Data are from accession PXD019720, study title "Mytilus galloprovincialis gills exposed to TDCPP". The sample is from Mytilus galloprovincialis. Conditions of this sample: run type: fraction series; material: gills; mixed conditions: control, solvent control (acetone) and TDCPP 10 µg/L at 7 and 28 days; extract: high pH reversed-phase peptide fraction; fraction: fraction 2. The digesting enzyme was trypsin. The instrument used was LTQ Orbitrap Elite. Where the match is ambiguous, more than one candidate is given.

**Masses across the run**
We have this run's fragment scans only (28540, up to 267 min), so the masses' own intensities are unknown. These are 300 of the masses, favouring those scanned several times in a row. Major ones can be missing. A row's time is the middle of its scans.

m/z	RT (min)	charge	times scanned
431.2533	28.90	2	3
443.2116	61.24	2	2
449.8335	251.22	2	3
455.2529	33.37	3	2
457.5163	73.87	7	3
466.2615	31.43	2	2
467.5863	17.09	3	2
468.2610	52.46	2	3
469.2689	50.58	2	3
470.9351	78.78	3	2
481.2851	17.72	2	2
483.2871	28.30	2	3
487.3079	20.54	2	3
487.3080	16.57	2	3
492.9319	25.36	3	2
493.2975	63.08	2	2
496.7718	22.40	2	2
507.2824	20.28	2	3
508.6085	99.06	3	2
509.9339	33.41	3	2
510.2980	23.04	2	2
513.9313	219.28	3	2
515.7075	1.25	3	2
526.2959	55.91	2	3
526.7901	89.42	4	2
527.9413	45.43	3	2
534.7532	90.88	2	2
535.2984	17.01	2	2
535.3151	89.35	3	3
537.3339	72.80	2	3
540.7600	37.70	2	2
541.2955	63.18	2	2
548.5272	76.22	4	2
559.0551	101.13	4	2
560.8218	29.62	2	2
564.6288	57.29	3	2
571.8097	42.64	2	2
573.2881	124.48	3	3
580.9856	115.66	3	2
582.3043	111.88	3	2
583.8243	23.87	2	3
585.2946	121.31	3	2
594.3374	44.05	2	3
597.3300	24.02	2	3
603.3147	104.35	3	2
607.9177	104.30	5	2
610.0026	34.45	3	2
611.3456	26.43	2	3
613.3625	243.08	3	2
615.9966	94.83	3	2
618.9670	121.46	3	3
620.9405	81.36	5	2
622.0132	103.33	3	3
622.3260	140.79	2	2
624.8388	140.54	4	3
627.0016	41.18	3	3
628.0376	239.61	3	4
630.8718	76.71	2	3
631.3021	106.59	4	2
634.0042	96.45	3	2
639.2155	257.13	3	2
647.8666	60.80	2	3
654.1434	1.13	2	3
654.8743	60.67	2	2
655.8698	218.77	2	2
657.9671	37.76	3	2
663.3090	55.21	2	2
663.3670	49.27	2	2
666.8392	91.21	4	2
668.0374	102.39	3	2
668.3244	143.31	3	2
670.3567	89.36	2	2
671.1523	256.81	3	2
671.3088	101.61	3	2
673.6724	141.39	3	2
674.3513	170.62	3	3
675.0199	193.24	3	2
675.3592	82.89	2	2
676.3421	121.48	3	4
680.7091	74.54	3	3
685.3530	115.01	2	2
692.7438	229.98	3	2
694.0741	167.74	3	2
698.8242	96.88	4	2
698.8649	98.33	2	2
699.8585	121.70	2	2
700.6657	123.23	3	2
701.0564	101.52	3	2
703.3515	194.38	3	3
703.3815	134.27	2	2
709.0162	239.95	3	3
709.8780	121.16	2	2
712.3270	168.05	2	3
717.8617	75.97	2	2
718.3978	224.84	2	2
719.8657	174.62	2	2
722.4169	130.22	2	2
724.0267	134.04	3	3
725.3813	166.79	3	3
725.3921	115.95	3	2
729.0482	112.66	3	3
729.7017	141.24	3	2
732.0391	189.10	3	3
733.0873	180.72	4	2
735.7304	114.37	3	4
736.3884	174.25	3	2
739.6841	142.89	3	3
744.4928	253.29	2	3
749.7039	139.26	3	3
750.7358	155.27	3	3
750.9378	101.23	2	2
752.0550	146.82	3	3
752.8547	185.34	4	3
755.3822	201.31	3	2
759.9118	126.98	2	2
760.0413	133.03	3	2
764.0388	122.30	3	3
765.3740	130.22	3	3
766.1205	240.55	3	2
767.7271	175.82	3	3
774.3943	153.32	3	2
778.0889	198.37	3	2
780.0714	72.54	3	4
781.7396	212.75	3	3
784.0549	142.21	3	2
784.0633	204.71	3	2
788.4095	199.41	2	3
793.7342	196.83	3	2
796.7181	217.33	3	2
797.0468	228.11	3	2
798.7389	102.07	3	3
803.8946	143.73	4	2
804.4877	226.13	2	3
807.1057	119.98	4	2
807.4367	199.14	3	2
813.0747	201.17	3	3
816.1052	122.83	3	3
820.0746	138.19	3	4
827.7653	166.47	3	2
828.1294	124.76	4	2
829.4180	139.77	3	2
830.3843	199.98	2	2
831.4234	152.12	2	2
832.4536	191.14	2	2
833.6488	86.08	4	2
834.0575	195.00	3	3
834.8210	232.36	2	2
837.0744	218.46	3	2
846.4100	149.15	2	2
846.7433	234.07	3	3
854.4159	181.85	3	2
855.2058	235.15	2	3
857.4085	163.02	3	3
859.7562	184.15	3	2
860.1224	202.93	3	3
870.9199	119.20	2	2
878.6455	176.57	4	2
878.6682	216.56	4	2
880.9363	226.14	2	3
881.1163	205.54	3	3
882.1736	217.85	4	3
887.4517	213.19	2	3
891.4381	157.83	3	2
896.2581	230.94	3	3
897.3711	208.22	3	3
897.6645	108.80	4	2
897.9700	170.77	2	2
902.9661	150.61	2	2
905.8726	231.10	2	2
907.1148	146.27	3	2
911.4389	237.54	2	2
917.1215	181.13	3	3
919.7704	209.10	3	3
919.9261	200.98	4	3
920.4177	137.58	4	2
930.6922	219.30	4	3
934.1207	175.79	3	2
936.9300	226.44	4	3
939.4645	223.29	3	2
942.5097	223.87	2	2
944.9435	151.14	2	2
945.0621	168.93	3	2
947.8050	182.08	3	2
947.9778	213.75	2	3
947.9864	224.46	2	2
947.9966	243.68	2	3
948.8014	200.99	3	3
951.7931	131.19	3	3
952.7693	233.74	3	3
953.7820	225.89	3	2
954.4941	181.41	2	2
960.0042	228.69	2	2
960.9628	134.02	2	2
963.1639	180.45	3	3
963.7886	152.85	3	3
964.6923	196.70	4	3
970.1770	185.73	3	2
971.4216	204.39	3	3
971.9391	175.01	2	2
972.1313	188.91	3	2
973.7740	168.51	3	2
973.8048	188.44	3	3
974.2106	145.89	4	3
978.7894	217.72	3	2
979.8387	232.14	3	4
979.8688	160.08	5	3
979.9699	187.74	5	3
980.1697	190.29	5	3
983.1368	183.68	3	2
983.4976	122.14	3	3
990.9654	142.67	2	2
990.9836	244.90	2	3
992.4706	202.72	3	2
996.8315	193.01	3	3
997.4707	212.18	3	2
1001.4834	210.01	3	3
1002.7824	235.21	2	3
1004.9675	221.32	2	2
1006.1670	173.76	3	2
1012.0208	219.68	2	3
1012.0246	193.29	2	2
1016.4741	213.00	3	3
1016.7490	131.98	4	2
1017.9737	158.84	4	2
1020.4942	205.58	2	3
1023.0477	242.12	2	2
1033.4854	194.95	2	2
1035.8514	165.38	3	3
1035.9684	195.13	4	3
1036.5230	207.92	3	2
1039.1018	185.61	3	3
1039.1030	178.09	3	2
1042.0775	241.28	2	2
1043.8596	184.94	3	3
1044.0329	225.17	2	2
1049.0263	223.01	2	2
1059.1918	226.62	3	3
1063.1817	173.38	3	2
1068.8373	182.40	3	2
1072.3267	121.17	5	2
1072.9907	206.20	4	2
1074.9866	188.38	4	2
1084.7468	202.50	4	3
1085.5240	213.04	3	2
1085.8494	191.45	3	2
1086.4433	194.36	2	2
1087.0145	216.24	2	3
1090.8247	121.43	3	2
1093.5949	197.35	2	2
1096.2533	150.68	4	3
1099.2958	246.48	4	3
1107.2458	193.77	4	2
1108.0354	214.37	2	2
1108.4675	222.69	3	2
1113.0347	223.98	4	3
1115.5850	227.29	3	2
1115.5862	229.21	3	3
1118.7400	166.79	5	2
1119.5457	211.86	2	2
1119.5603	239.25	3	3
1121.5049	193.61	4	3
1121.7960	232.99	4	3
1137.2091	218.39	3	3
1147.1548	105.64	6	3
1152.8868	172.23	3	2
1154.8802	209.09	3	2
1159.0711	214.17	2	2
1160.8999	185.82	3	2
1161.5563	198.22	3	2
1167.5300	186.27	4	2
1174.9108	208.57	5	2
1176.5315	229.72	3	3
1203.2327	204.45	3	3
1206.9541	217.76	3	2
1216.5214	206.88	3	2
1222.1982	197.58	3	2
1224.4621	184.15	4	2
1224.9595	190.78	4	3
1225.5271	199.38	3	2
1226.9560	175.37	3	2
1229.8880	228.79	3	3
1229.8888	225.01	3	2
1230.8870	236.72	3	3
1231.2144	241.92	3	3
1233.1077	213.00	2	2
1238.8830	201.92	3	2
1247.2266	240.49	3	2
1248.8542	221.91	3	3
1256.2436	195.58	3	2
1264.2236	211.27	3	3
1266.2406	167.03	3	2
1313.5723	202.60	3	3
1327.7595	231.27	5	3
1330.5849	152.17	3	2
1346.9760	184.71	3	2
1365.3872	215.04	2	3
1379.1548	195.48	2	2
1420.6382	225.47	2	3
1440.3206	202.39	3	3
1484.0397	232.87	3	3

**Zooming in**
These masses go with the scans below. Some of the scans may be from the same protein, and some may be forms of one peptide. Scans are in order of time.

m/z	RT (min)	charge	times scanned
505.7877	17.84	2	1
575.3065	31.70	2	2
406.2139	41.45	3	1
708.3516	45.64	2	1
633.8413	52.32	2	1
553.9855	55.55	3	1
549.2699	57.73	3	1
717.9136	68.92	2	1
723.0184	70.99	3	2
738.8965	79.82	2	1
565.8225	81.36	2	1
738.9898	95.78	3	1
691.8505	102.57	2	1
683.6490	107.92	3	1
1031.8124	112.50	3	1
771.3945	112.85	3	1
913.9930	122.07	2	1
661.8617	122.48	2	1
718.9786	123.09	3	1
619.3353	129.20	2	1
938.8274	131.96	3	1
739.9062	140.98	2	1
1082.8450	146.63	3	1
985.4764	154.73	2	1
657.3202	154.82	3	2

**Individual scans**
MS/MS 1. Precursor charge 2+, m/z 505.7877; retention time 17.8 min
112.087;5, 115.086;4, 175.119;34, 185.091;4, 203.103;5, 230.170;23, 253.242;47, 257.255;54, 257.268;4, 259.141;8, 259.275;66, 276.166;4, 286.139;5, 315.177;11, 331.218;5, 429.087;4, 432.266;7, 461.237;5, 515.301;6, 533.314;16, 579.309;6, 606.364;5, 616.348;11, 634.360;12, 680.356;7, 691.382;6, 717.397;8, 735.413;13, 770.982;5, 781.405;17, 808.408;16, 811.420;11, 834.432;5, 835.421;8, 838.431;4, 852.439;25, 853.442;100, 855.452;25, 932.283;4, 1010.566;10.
Identified fragments:
mz,ion
112.087,Imm-R-NH3
175.119,y(1)+
230.170,cleaved tag
259.141,y(2)-NH3+
276.166,y(2)+
331.218,b(1)+
432.266,b(2)+
461.237,y(4)-NH3+
515.301,b(3)-H2O+
533.314,b(3)+
579.309,y(5)+
606.364,a(4)+
616.348,b(4)-H2O+
634.360,b(4)+
680.356,y(6)+
717.397,b(5)-H2O+
735.413,b(5)+
1010.566,prec+
Rank 1: [TMT6plex]-TTTTTTR, probability 99%
Protein: Uncharacterized protein (MGAL_10B054671, A0A8B6E647)

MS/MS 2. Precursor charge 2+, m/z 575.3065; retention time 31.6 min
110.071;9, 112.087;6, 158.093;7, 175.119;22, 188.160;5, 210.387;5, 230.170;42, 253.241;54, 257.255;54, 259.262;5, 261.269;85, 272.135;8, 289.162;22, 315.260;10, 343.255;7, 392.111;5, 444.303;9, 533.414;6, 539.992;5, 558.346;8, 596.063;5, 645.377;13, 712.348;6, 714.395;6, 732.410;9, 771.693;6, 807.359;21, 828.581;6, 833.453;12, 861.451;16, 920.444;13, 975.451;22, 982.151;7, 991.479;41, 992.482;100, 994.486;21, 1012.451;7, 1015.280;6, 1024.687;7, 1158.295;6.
Identified fragments:
mz,ion
112.087,Imm-R-NH3
158.093,y(1)-NH3+
175.119,y(1)+
230.170,cleaved tag
272.135,y(2)-NH3+
289.162,y(2)+
315.260,a(1)+
343.255,b(1)+
444.303,b(2)+
558.346,b(3)+
645.377,b(4)+
714.395,b(5)-H2O+
732.410,b(5)+
807.359,y(7)+
833.453,a(6)+
861.451,b(6)+
Rank 1: [TMT6plex]-LTNSSENR, probability 99%
Protein: Solute carrier family 44 (Choline transporter-like protein), member 1 (MGAL_10B025037, A0A8B6HK85)

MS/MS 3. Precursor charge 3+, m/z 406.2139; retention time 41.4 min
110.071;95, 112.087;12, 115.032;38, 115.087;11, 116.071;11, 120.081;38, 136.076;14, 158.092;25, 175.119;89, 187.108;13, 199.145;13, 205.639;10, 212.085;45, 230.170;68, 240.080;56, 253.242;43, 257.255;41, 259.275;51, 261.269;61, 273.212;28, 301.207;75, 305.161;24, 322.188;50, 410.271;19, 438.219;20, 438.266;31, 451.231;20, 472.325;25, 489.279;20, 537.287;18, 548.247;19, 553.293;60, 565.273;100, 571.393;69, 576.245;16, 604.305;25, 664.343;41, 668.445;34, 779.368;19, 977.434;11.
Identified fragments:
mz,ion
110.071,Imm-H
112.087,Imm-R-NH3
120.081,Imm-F
158.092,y(1)-NH3+
175.119,y(1)+
230.170,cleaved tag
273.212,a(1)+
301.207,b(1)+
305.161,y(2)-NH3+
322.188,y(2)+
410.271,a(2)+
438.266,b(2)+
451.231,y(3)+
548.247,y(4)-NH3+
553.293,b(3)+
565.273,y(4)+
664.343,y(5)+
779.368,y(6)+
Rank 1: [TMT6plex]-AHDVNEFR, probability 99%
Protein: Dynein heavy chain, axonemal (MGAL_10B002493, A0A8B6FN07)

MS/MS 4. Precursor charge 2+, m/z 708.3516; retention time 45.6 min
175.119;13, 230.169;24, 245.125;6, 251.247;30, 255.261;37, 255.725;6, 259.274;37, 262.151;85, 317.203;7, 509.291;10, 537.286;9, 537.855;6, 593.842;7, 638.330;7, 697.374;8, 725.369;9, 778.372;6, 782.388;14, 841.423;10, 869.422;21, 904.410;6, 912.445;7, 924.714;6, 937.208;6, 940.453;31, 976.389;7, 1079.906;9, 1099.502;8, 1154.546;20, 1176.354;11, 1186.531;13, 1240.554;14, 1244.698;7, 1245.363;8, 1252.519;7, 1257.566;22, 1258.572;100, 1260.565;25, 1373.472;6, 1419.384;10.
Identified fragments:
mz,ion
175.119,y(1)+
230.169,cleaved tag
245.125,y(2)-NH3+
262.151,y(2)+
317.203,b(1)+
509.291,a(3)+
537.286,b(3)+
638.330,b(4)+
697.374,a(5)+
725.369,b(5)+
778.372,y(8)+
782.388,b(6)+
841.423,a(7)+
869.422,b(7)+
940.453,b(8)+
1099.502,y(11)+
1154.546,b(10)+
Rank 1: [TMT6plex]-SGYTSGSAVDSR, probability 99%
Protein: Uncharacterized protein (MGAL_10B054671, A0A8B6E647)

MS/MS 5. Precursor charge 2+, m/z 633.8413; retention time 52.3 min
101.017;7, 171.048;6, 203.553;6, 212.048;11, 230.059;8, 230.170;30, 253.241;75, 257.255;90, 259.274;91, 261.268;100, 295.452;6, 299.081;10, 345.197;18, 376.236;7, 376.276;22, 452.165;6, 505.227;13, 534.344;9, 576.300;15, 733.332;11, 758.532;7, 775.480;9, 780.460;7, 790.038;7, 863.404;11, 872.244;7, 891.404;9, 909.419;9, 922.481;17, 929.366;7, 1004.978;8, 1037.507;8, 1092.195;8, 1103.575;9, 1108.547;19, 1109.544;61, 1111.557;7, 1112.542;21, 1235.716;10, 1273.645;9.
Identified fragments:
mz,ion
230.170,cleaved tag
345.197,b(1)+
376.276,y(1)+
505.227,b(2)+
534.344,y(3)+
576.300,a(3)+
733.332,b(4)+
891.404,b(6)+
922.481,y(6)+
Rank 1: [TMT6plex]-DC[Carbamidomethyl]VEGTK[TMT6plex], probability 85% or something else, probability 15%
Protein: Dynein heavy chain, axonemal (MGAL_10B085379, A0A8B6GIW3)

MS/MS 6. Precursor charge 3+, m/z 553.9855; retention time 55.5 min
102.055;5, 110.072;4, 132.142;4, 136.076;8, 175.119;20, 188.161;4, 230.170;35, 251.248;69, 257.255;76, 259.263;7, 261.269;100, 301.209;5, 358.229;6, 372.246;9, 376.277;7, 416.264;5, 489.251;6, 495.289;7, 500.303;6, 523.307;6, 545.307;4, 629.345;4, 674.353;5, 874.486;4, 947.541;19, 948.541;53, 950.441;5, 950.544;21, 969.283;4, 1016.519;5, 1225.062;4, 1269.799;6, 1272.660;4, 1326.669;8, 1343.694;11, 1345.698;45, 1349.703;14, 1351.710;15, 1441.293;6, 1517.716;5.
Identified fragments:
mz,ion
102.055,Imm-E
175.119,y(1)+
230.170,cleaved tag
301.209,b(1)+
372.246,b(2)+
416.264,y(3)+
500.303,b(3)+
545.307,y(4)+
629.345,b(4)+
674.353,y(5)+
Rank 1: [TMT6plex]-AAQEK[TMT6plex]EELQR, probability 90%
Protein: Coiled-coil domain-containing protein 39 (MGAL_10B087466, A0A8B6DXB5)

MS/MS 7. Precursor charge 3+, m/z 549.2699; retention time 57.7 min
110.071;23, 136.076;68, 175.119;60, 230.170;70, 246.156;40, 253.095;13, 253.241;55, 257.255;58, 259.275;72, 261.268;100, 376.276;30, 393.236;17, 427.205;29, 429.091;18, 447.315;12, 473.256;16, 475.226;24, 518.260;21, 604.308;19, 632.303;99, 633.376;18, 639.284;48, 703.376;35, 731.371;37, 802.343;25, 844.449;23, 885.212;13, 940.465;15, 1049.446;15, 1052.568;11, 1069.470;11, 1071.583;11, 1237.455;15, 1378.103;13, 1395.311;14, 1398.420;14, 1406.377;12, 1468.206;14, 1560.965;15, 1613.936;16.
Identified fragments:
mz,ion
110.071,Imm-H
136.076,Imm-Y
175.119,y(1)+
230.170,cleaved tag
427.205,y(3)+
518.260,b(2)+
604.308,a(3)+
632.303,b(3)+
639.284,y(5)+
703.376,a(4)+
731.371,b(4)+
802.343,y(6)+
844.449,b(5)+
Rank 1: [TMT6plex]-C[Carbamidomethyl]QNVIYPDHDR, probability 99%
Protein: Protein quiver (MGAL_10B041811, A0A8B6E6S8)

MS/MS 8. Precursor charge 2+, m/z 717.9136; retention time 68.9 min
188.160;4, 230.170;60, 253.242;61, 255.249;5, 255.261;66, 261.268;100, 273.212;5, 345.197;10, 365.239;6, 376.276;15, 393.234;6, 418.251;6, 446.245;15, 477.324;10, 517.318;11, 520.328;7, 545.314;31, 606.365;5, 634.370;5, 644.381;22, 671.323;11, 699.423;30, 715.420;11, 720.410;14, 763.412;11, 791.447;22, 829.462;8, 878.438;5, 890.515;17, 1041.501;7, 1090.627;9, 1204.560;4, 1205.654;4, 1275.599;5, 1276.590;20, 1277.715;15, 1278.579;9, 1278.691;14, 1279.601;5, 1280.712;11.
Identified fragments:
mz,ion
230.170,cleaved tag
345.197,b(1)+
376.276,y(1)+
418.251,a(2)+
446.245,b(2)+
477.324,y(2)+
517.318,a(3)+
545.314,b(3)+
606.365,y(3)+
644.381,b(4)+
715.420,b(5)+
720.410,y(4)+
791.447,y(5)+
829.462,b(6)+
890.515,y(6)+
1090.627,y(8)+
Rank 1: [TMT6plex]-DTVVANETK[TMT6plex], probability 99%
Protein: Dynein heavy chain, axonemal (MGAL_10B021049, A0A8B6GFB5)
Further peaks fit a co-eluting peptide: [TMT6plex]-YYDENGSK[TMT6plex] (2+, m/z 717.37): y(3)+ 520.328, y(4)+ 634.370, b(3)+ 671.323, y(5)+ 763.412, y(6)+ 878.438, y(7)+ 1041.501

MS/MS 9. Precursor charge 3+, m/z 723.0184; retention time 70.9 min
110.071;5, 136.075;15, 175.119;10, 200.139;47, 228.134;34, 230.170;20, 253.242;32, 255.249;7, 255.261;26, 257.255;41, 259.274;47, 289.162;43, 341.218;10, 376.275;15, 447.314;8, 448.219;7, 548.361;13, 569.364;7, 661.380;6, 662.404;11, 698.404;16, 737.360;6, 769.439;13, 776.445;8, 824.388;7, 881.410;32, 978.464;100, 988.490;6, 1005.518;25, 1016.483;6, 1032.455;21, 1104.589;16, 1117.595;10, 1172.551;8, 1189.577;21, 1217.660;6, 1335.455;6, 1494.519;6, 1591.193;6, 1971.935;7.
Identified fragments:
mz,ion
136.075,Imm-Y
175.119,y(1)+
230.170,cleaved tag
289.162,y(2)+
569.364,b(3)-NH3+
698.404,b(4)-NH3+
737.360,y(6)+
769.439,b(5)-NH3+
824.388,y(7)+
881.410,y(8)+
978.464,y(9)+
1172.551,b(8)-NH3+
1189.577,b(8)+
Rank 1: [TMT6plex]-SRIEAC[Carbamidomethyl]QDPGSAYVDNR, probability 90%
Protein: Uncharacterized protein (MGAL_10B013248, A0A8B6HHL6)

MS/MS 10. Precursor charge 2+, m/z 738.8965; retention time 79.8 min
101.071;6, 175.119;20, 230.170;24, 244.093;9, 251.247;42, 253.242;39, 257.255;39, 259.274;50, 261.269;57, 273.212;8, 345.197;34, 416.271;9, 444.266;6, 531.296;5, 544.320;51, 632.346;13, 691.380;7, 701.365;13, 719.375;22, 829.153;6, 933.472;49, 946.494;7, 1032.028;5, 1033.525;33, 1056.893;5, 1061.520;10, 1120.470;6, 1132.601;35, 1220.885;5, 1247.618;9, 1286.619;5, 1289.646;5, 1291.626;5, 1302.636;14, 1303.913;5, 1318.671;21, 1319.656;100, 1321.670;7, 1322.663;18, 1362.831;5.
Identified fragments:
mz,ion
101.071,Imm-Q
175.119,y(1)+
230.170,cleaved tag
345.197,b(1)+
416.271,a(2)+
444.266,b(2)+
531.296,b(3)+
544.320,y(4)+
632.346,b(4)+
691.380,a(5)+
701.365,b(5)-H2O+
719.375,b(5)+
933.472,b(7)+
946.494,y(8)+
1033.525,y(9)+
1132.601,y(10)+
Rank 1: [TMT6plex]-DVSTSVDQQIR, probability 99%
Protein: Uncharacterized protein (MGAL_10B013248, A0A8B6HHL6)

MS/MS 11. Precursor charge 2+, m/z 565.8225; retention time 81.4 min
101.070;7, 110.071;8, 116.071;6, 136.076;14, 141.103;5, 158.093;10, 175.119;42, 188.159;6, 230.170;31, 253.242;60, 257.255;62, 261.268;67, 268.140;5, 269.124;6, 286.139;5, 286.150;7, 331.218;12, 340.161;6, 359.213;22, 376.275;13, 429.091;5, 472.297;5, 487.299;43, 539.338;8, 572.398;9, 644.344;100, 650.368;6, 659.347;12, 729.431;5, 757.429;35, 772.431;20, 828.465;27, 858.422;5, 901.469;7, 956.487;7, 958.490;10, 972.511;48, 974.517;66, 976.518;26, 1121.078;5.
Identified fragments:
mz,ion
101.070,Imm-Q
158.093,y(1)-NH3+
175.119,y(1)+
230.170,cleaved tag
286.139,int IGD
286.150,y(2)-NH3+
331.218,a(1)+
359.213,b(1)+
472.297,b(2)+
487.299,y(4)+
644.344,b(4)+
659.347,y(6)+
729.431,a(5)+
757.429,b(5)+
772.431,y(7)+
828.465,b(6)+
Rank 1: [TMT6plex]-EIGDLAQR, probability 99%
Protein: Dynein heavy chain, axonemal (MGAL_10B002493, A0A8B6FN07)

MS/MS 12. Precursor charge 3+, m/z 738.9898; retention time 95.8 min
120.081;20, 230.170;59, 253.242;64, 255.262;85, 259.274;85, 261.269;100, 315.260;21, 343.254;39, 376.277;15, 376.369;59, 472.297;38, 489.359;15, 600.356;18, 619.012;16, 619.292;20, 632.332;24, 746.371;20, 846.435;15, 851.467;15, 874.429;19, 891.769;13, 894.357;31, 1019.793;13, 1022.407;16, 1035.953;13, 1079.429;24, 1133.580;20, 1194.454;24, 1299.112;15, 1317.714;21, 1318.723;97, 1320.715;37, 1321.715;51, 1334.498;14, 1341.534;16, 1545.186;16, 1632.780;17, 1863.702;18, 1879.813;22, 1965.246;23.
Identified fragments:
mz,ion
120.081,Imm-F
230.170,cleaved tag
315.260,a(1)+
343.254,b(1)+
472.297,b(2)+
619.292,y(5)+
632.332,b(3)+
746.371,b(4)+
846.435,a(5)+
874.429,b(5)+
894.357,y(7)+
1022.407,y(8)+
1079.429,y(9)+
1194.454,y(10)+
1341.534,y(11)+
Rank 1: [TMT6plex]-IEC[Carbamidomethyl]NQFDGQC[Carbamidomethyl]DC[Carbamidomethyl]VQGR, probability 99%
Protein: Laminin, beta 1 (MGAL_10B068290, A0A8B6D042)

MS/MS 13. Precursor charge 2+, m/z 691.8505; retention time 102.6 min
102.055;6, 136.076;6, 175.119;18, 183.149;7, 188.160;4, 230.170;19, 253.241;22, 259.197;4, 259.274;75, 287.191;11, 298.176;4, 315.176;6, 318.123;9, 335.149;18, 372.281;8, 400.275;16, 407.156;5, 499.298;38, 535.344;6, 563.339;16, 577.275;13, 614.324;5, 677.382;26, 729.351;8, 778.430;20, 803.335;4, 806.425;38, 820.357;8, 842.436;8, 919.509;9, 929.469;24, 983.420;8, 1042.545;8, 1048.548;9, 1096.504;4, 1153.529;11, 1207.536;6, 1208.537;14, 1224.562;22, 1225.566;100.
Identified fragments:
mz,ion
102.055,Imm-E
136.076,Imm-Y
175.119,y(1)+
230.170,cleaved tag
259.197,a(1)+
287.191,b(1)+
318.123,y(2)-NH3+
335.149,y(2)+
372.281,a(2)+
400.275,b(2)+
407.156,int YNE
535.344,a(3)+
563.339,b(3)+
577.275,y(4)+
677.382,b(4)+
778.430,a(5)+
803.335,y(6)-NH3+
806.425,b(5)+
820.357,y(6)+
919.509,b(6)+
983.420,y(7)+
1048.548,b(7)+
1096.504,y(8)+
Rank 1: [TMT6plex]-GLYNELEC[Carbamidomethyl]R, probability 99%
Protein: MIB/HERC2 domain-containing protein (MGAL_10B074151, A0A8B6D8A7)

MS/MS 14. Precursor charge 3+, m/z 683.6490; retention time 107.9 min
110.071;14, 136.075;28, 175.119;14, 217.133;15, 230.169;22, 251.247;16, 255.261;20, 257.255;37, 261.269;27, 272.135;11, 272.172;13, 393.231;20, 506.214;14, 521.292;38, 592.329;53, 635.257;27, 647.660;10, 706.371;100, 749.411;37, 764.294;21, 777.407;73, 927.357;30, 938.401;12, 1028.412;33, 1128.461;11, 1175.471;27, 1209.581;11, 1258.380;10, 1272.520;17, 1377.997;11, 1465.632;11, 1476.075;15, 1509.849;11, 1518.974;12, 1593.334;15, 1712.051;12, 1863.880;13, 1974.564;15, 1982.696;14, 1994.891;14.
Identified fragments:
mz,ion
136.075,Imm-Y
175.119,y(1)+
230.169,cleaved tag
272.135,y(2)-NH3+
393.231,b(1)+
506.214,y(4)+
521.292,b(2)+
592.329,b(3)+
635.257,y(5)+
706.371,b(4)+
749.411,a(5)+
764.294,y(6)+
777.407,b(5)+
927.357,y(7)+
1028.412,y(8)+
1175.471,y(9)+
1272.520,y(10)+
Rank 1: [TMT6plex]-YQANAPFTYEEGC[Carbamidomethyl]NR, probability 99%
Protein: Uncharacterized protein (MGAL_10B054671, A0A8B6E647)

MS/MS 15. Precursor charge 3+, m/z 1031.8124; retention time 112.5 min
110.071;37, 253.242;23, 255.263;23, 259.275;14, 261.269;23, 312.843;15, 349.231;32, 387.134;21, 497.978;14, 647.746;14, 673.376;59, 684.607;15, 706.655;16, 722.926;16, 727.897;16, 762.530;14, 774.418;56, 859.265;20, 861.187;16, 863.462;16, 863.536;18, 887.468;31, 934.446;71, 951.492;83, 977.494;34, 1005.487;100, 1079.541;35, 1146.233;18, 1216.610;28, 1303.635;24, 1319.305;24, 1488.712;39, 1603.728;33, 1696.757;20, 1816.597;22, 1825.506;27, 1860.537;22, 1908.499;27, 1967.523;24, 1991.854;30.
Identified fragments:
mz,ion
110.071,Imm-H
387.134,int PC[Carbamidomethyl]E
673.376,b(4)+
774.418,b(5)+
934.446,b(6)+
951.492,y(9)+
977.494,a(7)+
1005.487,b(7)+
1079.541,y(10)+
1216.610,y(11)+
1303.635,y(12)+
1488.712,y(14)+
1603.728,y(15)+
1991.854,y(18)+
Rank 1: [TMT6plex]-SQLDTC[Carbamidomethyl]APC[Carbamidomethyl]EVDGQSHQAGTAFTIDR, probability 90%
Protein: Uncharacterized protein (MGAL_10B054671, A0A8B6E647)

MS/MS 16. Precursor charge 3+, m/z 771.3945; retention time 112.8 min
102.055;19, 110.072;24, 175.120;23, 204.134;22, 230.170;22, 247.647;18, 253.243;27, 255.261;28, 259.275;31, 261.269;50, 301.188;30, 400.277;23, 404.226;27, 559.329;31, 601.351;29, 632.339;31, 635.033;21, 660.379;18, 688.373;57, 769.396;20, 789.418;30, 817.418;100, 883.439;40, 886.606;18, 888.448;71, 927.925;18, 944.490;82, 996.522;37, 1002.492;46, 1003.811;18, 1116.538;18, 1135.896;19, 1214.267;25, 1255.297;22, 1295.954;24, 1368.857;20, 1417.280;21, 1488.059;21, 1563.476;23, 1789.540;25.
Identified fragments:
mz,ion
102.055,Imm-E
110.072,Imm-H
175.120,y(1)+
230.170,cleaved tag
404.226,y(3)+
559.329,b(3)+
632.339,y(5)+
660.379,a(4)+
688.373,b(4)+
769.396,y(6)+
789.418,a(5)+
817.418,b(5)+
883.439,y(7)+
888.448,b(6)+
996.522,y(8)+
1002.492,b(7)+
1116.538,b(8)+
Rank 1: [TMT6plex]-TLDEEANNTVLNHIDTQR, probability 99%
Protein: VWFA domain-containing protein (MGAL_10B020581, A0A8B6E074)

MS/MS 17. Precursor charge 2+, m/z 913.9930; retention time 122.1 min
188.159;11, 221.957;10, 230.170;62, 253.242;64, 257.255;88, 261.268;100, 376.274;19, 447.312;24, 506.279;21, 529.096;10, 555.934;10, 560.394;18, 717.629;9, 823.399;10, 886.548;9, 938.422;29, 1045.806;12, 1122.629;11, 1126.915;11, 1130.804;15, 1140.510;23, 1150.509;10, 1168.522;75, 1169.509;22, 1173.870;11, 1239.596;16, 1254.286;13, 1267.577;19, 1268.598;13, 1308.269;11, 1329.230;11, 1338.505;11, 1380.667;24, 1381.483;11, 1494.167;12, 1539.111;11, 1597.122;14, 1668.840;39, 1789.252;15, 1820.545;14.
Identified fragments:
mz,ion
230.170,cleaved tag
376.274,y(1)+
447.312,y(2)+
506.279,b(2)+
560.394,y(3)+
823.399,b(5)+
938.422,b(6)+
1150.509,b(8)-H2O+
1168.522,b(8)+
1239.596,a(9)+
1267.577,b(9)+
1380.667,b(10)+
Rank 1: [TMT6plex]-FESETDTEVIAK[TMT6plex], probability 99%
Protein: glutamine--fructose-6-phosphate transaminase (isomerizing) (MGAL_10B057027, A0A8B6ETS8)

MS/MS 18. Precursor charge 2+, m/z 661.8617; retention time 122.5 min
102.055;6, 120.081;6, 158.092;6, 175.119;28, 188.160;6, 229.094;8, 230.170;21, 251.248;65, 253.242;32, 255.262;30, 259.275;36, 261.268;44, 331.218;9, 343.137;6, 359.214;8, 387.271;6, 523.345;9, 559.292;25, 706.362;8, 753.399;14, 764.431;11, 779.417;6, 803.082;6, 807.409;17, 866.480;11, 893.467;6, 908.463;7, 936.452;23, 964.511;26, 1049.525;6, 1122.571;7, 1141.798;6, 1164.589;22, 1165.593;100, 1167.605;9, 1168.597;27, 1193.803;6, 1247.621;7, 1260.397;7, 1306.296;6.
Identified fragments:
mz,ion
102.055,Imm-E
120.081,Imm-F
158.092,y(1)-NH3+
175.119,y(1)+
230.170,cleaved tag
331.218,a(1)+
359.214,b(1)+
387.271,y(3)+
559.292,b(3)+
706.362,b(4)+
764.431,y(6)+
779.417,a(5)+
807.409,b(5)+
893.467,y(7)+
908.463,a(6)+
936.452,b(6)+
964.511,y(8)+
Rank 1: [TMT6plex]-EAEFTELVR, probability 99%
Protein: Uncharacterized protein (MGAL_10B079211, A0A8B6EH93)

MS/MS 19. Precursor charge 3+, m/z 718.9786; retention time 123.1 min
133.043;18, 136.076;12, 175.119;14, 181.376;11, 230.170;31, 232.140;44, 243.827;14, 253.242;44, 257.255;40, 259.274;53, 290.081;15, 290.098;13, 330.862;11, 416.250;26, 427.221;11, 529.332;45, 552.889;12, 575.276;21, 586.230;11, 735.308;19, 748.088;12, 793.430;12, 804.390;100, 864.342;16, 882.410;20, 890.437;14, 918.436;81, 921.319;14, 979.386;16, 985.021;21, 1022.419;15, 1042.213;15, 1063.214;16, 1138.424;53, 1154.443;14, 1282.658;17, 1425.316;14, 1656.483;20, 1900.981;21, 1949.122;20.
Identified fragments:
mz,ion
133.043,Imm-C(cam)
175.119,y(1)+
230.170,cleaved tag
232.140,y(2)+
290.081,int EC[Carbamidomethyl]
416.250,b(1)+
529.332,b(2)+
575.276,y(5)+
735.308,y(6)+
804.390,b(4)+
864.342,y(7)+
890.437,a(5)+
918.436,b(5)+
1138.424,y(9)+
Rank 1: [TMT6plex]-WIC[Carbamidomethyl]DNVC[Carbamidomethyl]NEC[Carbamidomethyl]EVDGR, probability 99%
Protein: Uncharacterized protein (MGAL_10B054671, A0A8B6E647)

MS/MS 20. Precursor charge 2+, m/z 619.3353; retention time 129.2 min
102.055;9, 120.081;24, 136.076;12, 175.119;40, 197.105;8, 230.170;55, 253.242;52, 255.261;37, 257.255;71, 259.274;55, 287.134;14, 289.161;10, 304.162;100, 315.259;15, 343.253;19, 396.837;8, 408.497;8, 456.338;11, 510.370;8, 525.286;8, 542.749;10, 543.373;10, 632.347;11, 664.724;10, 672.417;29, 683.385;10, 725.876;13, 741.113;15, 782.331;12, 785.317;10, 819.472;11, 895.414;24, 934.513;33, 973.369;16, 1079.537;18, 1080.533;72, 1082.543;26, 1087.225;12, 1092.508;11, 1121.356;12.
Identified fragments:
mz,ion
102.055,Imm-E
120.081,Imm-F
175.119,y(1)+
230.170,cleaved tag
287.134,y(2)-NH3+
304.162,y(2)+
315.259,a(1)+
343.253,b(1)+
456.338,b(2)+
543.373,b(3)+
672.417,b(4)+
782.331,y(6)+
819.472,b(5)+
895.414,y(7)+
934.513,b(6)+
Rank 1: [TMT6plex]-ILSEFDER, probability 95%
Protein: Caspase 7 (MGAL_10B076107, A0A8B6EQN3)

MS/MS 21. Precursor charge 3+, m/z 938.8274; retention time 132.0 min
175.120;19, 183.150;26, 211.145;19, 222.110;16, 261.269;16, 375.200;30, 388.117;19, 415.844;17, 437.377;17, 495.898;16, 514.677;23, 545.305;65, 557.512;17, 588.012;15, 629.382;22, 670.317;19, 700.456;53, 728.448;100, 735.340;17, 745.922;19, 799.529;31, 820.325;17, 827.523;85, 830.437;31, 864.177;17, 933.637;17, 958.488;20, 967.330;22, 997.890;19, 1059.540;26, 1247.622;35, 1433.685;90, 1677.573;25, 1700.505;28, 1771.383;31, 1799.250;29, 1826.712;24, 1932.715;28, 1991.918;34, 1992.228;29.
Identified fragments:
mz,ion
175.120,y(1)+
183.150,int PL-CO
211.145,int PL
375.200,y(3)+
545.305,y(5)+
629.382,b(4)+
700.456,a(5)+
728.448,b(5)+
799.529,a(6)+
827.523,b(6)+
830.437,y(8)+
958.488,y(9)+
1059.540,y(10)+
1247.622,y(12)+
1433.685,y(14)+
Rank 1: VDK[TMT6plex]GVVPLAGTDGESTTQGLDGLAER, probability 90%
Protein: fructose-bisphosphate aldolase (G5D8W3)

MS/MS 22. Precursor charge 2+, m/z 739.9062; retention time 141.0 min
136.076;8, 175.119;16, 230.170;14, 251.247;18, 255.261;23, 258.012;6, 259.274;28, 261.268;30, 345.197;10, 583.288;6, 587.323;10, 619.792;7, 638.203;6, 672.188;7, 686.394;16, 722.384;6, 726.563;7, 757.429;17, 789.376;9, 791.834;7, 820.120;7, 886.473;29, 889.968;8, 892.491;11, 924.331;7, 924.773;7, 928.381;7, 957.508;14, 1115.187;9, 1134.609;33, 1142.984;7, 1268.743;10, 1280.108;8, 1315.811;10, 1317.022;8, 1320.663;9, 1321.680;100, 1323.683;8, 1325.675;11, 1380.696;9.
Identified fragments:
mz,ion
136.076,Imm-Y
175.119,y(1)+
230.170,cleaved tag
345.197,b(1)+
587.323,b(3)+
686.394,b(4)+
722.384,y(6)+
757.429,b(5)+
886.473,b(6)+
892.491,y(8)+
957.508,b(7)+
1134.609,y(10)+
Rank 1: [TMT6plex]-DLEVAEAIYAR, probability 99%
Protein: Myosin I (MGAL_10B086780, A0A8B6BF42)

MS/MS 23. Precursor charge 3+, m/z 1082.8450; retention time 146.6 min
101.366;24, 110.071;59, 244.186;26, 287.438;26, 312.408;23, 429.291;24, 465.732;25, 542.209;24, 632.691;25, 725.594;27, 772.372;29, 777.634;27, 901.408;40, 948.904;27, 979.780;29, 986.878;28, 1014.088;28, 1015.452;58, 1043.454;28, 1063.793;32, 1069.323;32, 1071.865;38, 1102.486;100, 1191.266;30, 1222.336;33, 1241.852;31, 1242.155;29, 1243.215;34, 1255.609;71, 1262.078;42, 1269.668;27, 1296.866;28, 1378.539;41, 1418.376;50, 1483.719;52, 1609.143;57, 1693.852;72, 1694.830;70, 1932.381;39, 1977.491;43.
Identified fragments:
mz,ion
110.071,Imm-H
772.372,b(4)+
901.408,b(5)+
1015.452,b(6)+
1102.486,b(7)+
1255.609,y(10)+
1483.719,y(12)+
1693.852,y(14)+
Rank 1: [TMT6plex]-YYTDENSHNEAPLEVFTVEQGQQYR, probability 90%
Protein: Uncharacterized protein (MGAL_10B039392, A0A8B6ENM9)

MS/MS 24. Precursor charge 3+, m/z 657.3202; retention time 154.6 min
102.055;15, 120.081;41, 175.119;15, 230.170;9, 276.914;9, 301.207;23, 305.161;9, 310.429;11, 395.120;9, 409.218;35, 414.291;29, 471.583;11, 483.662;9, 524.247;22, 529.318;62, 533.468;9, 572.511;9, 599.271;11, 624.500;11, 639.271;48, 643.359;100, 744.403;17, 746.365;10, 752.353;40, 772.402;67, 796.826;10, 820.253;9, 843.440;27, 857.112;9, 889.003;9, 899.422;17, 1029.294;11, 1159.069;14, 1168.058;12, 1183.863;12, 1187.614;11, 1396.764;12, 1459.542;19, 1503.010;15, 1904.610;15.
Identified fragments:
mz,ion
102.055,Imm-E
120.081,Imm-F
175.119,y(1)+
230.170,cleaved tag
301.207,b(1)+
305.161,y(2)-NH3+
409.218,y(3)+
414.291,b(2)+
524.247,y(4)+
529.318,b(3)+
639.271,y(5)+
643.359,b(4)+
744.403,a(5)+
752.353,y(6)+
772.402,b(5)+
843.440,b(6)+
899.422,y(7)+
Rank 1: [TMT6plex]-AIDNEANNFIDDSFR, probability 99%
Protein: Dynein heavy chain, axonemal (MGAL_10B085379, A0A8B6GIW3)

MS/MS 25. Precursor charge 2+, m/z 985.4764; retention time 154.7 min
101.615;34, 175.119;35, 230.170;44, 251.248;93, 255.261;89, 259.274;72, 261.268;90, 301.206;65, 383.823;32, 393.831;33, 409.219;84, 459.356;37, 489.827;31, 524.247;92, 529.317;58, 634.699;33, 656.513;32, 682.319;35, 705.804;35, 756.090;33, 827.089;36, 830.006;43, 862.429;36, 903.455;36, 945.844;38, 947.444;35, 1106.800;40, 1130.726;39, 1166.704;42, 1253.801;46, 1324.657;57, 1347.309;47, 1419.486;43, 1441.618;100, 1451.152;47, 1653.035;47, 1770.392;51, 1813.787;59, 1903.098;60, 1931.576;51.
Same neutral mass as scan 24, in a different charge state and at about the same time. Recurring here: scan 24's b(1)+, b(3)+, y(1)+, y(3)+ and y(4)+.
Identified fragments:
mz,ion
175.119,y(1)+
230.170,cleaved tag
301.206,b(1)+
409.219,y(3)+
524.247,y(4)+
529.317,b(3)+
1441.618,y(12)+
Rank 1: [TMT6plex]-AIDNEANNFIDDSFR, probability 90%
Protein: Dynein heavy chain, axonemal (MGAL_10B085379, A0A8B6GIW3)

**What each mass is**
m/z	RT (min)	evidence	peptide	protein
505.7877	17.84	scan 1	[TMT6plex]-TTTTTTR	Uncharacterized protein (A0A8B6E647)
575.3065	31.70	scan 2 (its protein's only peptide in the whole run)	[TMT6plex]-LTNSSENR	Solute carrier family 44 (Choline transporter-like protein), member 1 (A0A8B6HK85) (rests on one peptide)
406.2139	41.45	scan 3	[TMT6plex]-AHDVNEFR	Dynein heavy chain, axonemal (A0A8B6FN07)
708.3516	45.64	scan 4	[TMT6plex]-SGYTSGSAVDSR	Uncharacterized protein (A0A8B6E647)
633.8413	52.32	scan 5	[TMT6plex]-DC[Carbamidomethyl]VEGTK[TMT6plex]	Dynein heavy chain, axonemal (A0A8B6GIW3)
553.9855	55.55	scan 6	[TMT6plex]-AAQEK[TMT6plex]EELQR	Coiled-coil domain-containing protein 39 (A0A8B6DXB5)
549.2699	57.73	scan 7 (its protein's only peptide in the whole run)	[TMT6plex]-C[Carbamidomethyl]QNVIYPDHDR	Protein quiver (A0A8B6E6S8) (rests on one peptide)
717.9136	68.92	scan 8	[TMT6plex]-DTVVANETK[TMT6plex]	Dynein heavy chain, axonemal (A0A8B6GFB5)
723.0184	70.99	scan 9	[TMT6plex]-SRIEAC[Carbamidomethyl]QDPGSAYVDNR	Uncharacterized protein (A0A8B6HHL6)
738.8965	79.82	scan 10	[TMT6plex]-DVSTSVDQQIR	Uncharacterized protein (A0A8B6HHL6)
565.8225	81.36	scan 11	[TMT6plex]-EIGDLAQR	Dynein heavy chain, axonemal (A0A8B6FN07)
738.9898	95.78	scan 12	[TMT6plex]-IEC[Carbamidomethyl]NQFDGQC[Carbamidomethyl]DC[Carbamidomethyl]VQGR	Laminin, beta 1 (A0A8B6D042)
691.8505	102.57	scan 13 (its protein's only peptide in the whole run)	[TMT6plex]-GLYNELEC[Carbamidomethyl]R	MIB/HERC2 domain-containing protein (A0A8B6D8A7) (rests on one peptide)
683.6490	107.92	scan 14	[TMT6plex]-YQANAPFTYEEGC[Carbamidomethyl]NR	Uncharacterized protein (A0A8B6E647)
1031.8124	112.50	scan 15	[TMT6plex]-SQLDTC[Carbamidomethyl]APC[Carbamidomethyl]EVDGQSHQAGTAFTIDR	Uncharacterized protein (A0A8B6E647)
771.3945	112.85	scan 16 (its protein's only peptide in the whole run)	[TMT6plex]-TLDEEANNTVLNHIDTQR	VWFA domain-containing protein (A0A8B6E074) (rests on one peptide)
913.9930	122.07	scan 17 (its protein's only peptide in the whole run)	[TMT6plex]-FESETDTEVIAK[TMT6plex]	glutamine--fructose-6-phosphate transaminase (isomerizing) (A0A8B6ETS8) (rests on one peptide)
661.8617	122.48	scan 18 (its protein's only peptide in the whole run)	[TMT6plex]-EAEFTELVR	Uncharacterized protein (A0A8B6EH93) (rests on one peptide)
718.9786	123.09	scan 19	[TMT6plex]-WIC[Carbamidomethyl]DNVC[Carbamidomethyl]NEC[Carbamidomethyl]EVDGR	Uncharacterized protein (A0A8B6E647)
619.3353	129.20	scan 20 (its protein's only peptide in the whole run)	[TMT6plex]-ILSEFDER	Caspase 7 (A0A8B6EQN3) (rests on one peptide)
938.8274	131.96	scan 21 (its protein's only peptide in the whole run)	VDK[TMT6plex]GVVPLAGTDGESTTQGLDGLAER	fructose-bisphosphate aldolase (G5D8W3) (rests on one peptide)
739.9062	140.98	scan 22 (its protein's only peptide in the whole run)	[TMT6plex]-DLEVAEAIYAR	Myosin I (A0A8B6BF42) (rests on one peptide)
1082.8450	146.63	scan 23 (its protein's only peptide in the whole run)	[TMT6plex]-YYTDENSHNEAPLEVFTVEQGQQYR	Uncharacterized protein (A0A8B6ENM9) (rests on one peptide)
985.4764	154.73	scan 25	[TMT6plex]-AIDNEANNFIDDSFR	Dynein heavy chain, axonemal (A0A8B6GIW3)
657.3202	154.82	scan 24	[TMT6plex]-AIDNEANNFIDDSFR	Dynein heavy chain, axonemal (A0A8B6GIW3)

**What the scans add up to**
- Scans 1, 4, 14, 15 and 19: 5 peptides of Uncharacterized protein (MGAL_10B054671, A0A8B6E647). These scans cover residues 230-244, 976-1001, 1208-1214, 1364-1378 and 2005-2016 of its 2322 residues.
- Scans 3 and 11: 2 peptides of Dynein heavy chain, axonemal (MGAL_10B002493, A0A8B6FN07). These scans cover residues 180-187 and 2536-2543 of its 3966 residues.
- Scans 5, 24 and 25: 2 peptides of Dynein heavy chain, axonemal (MGAL_10B085379, A0A8B6GIW3). These scans cover residues 466-480 and 891-897 of its 1549 residues.
- Scans 9 and 10: 2 peptides of Uncharacterized protein (MGAL_10B013248, A0A8B6HHL6). These scans cover residues 205-221 and 232-242 of its 659 residues.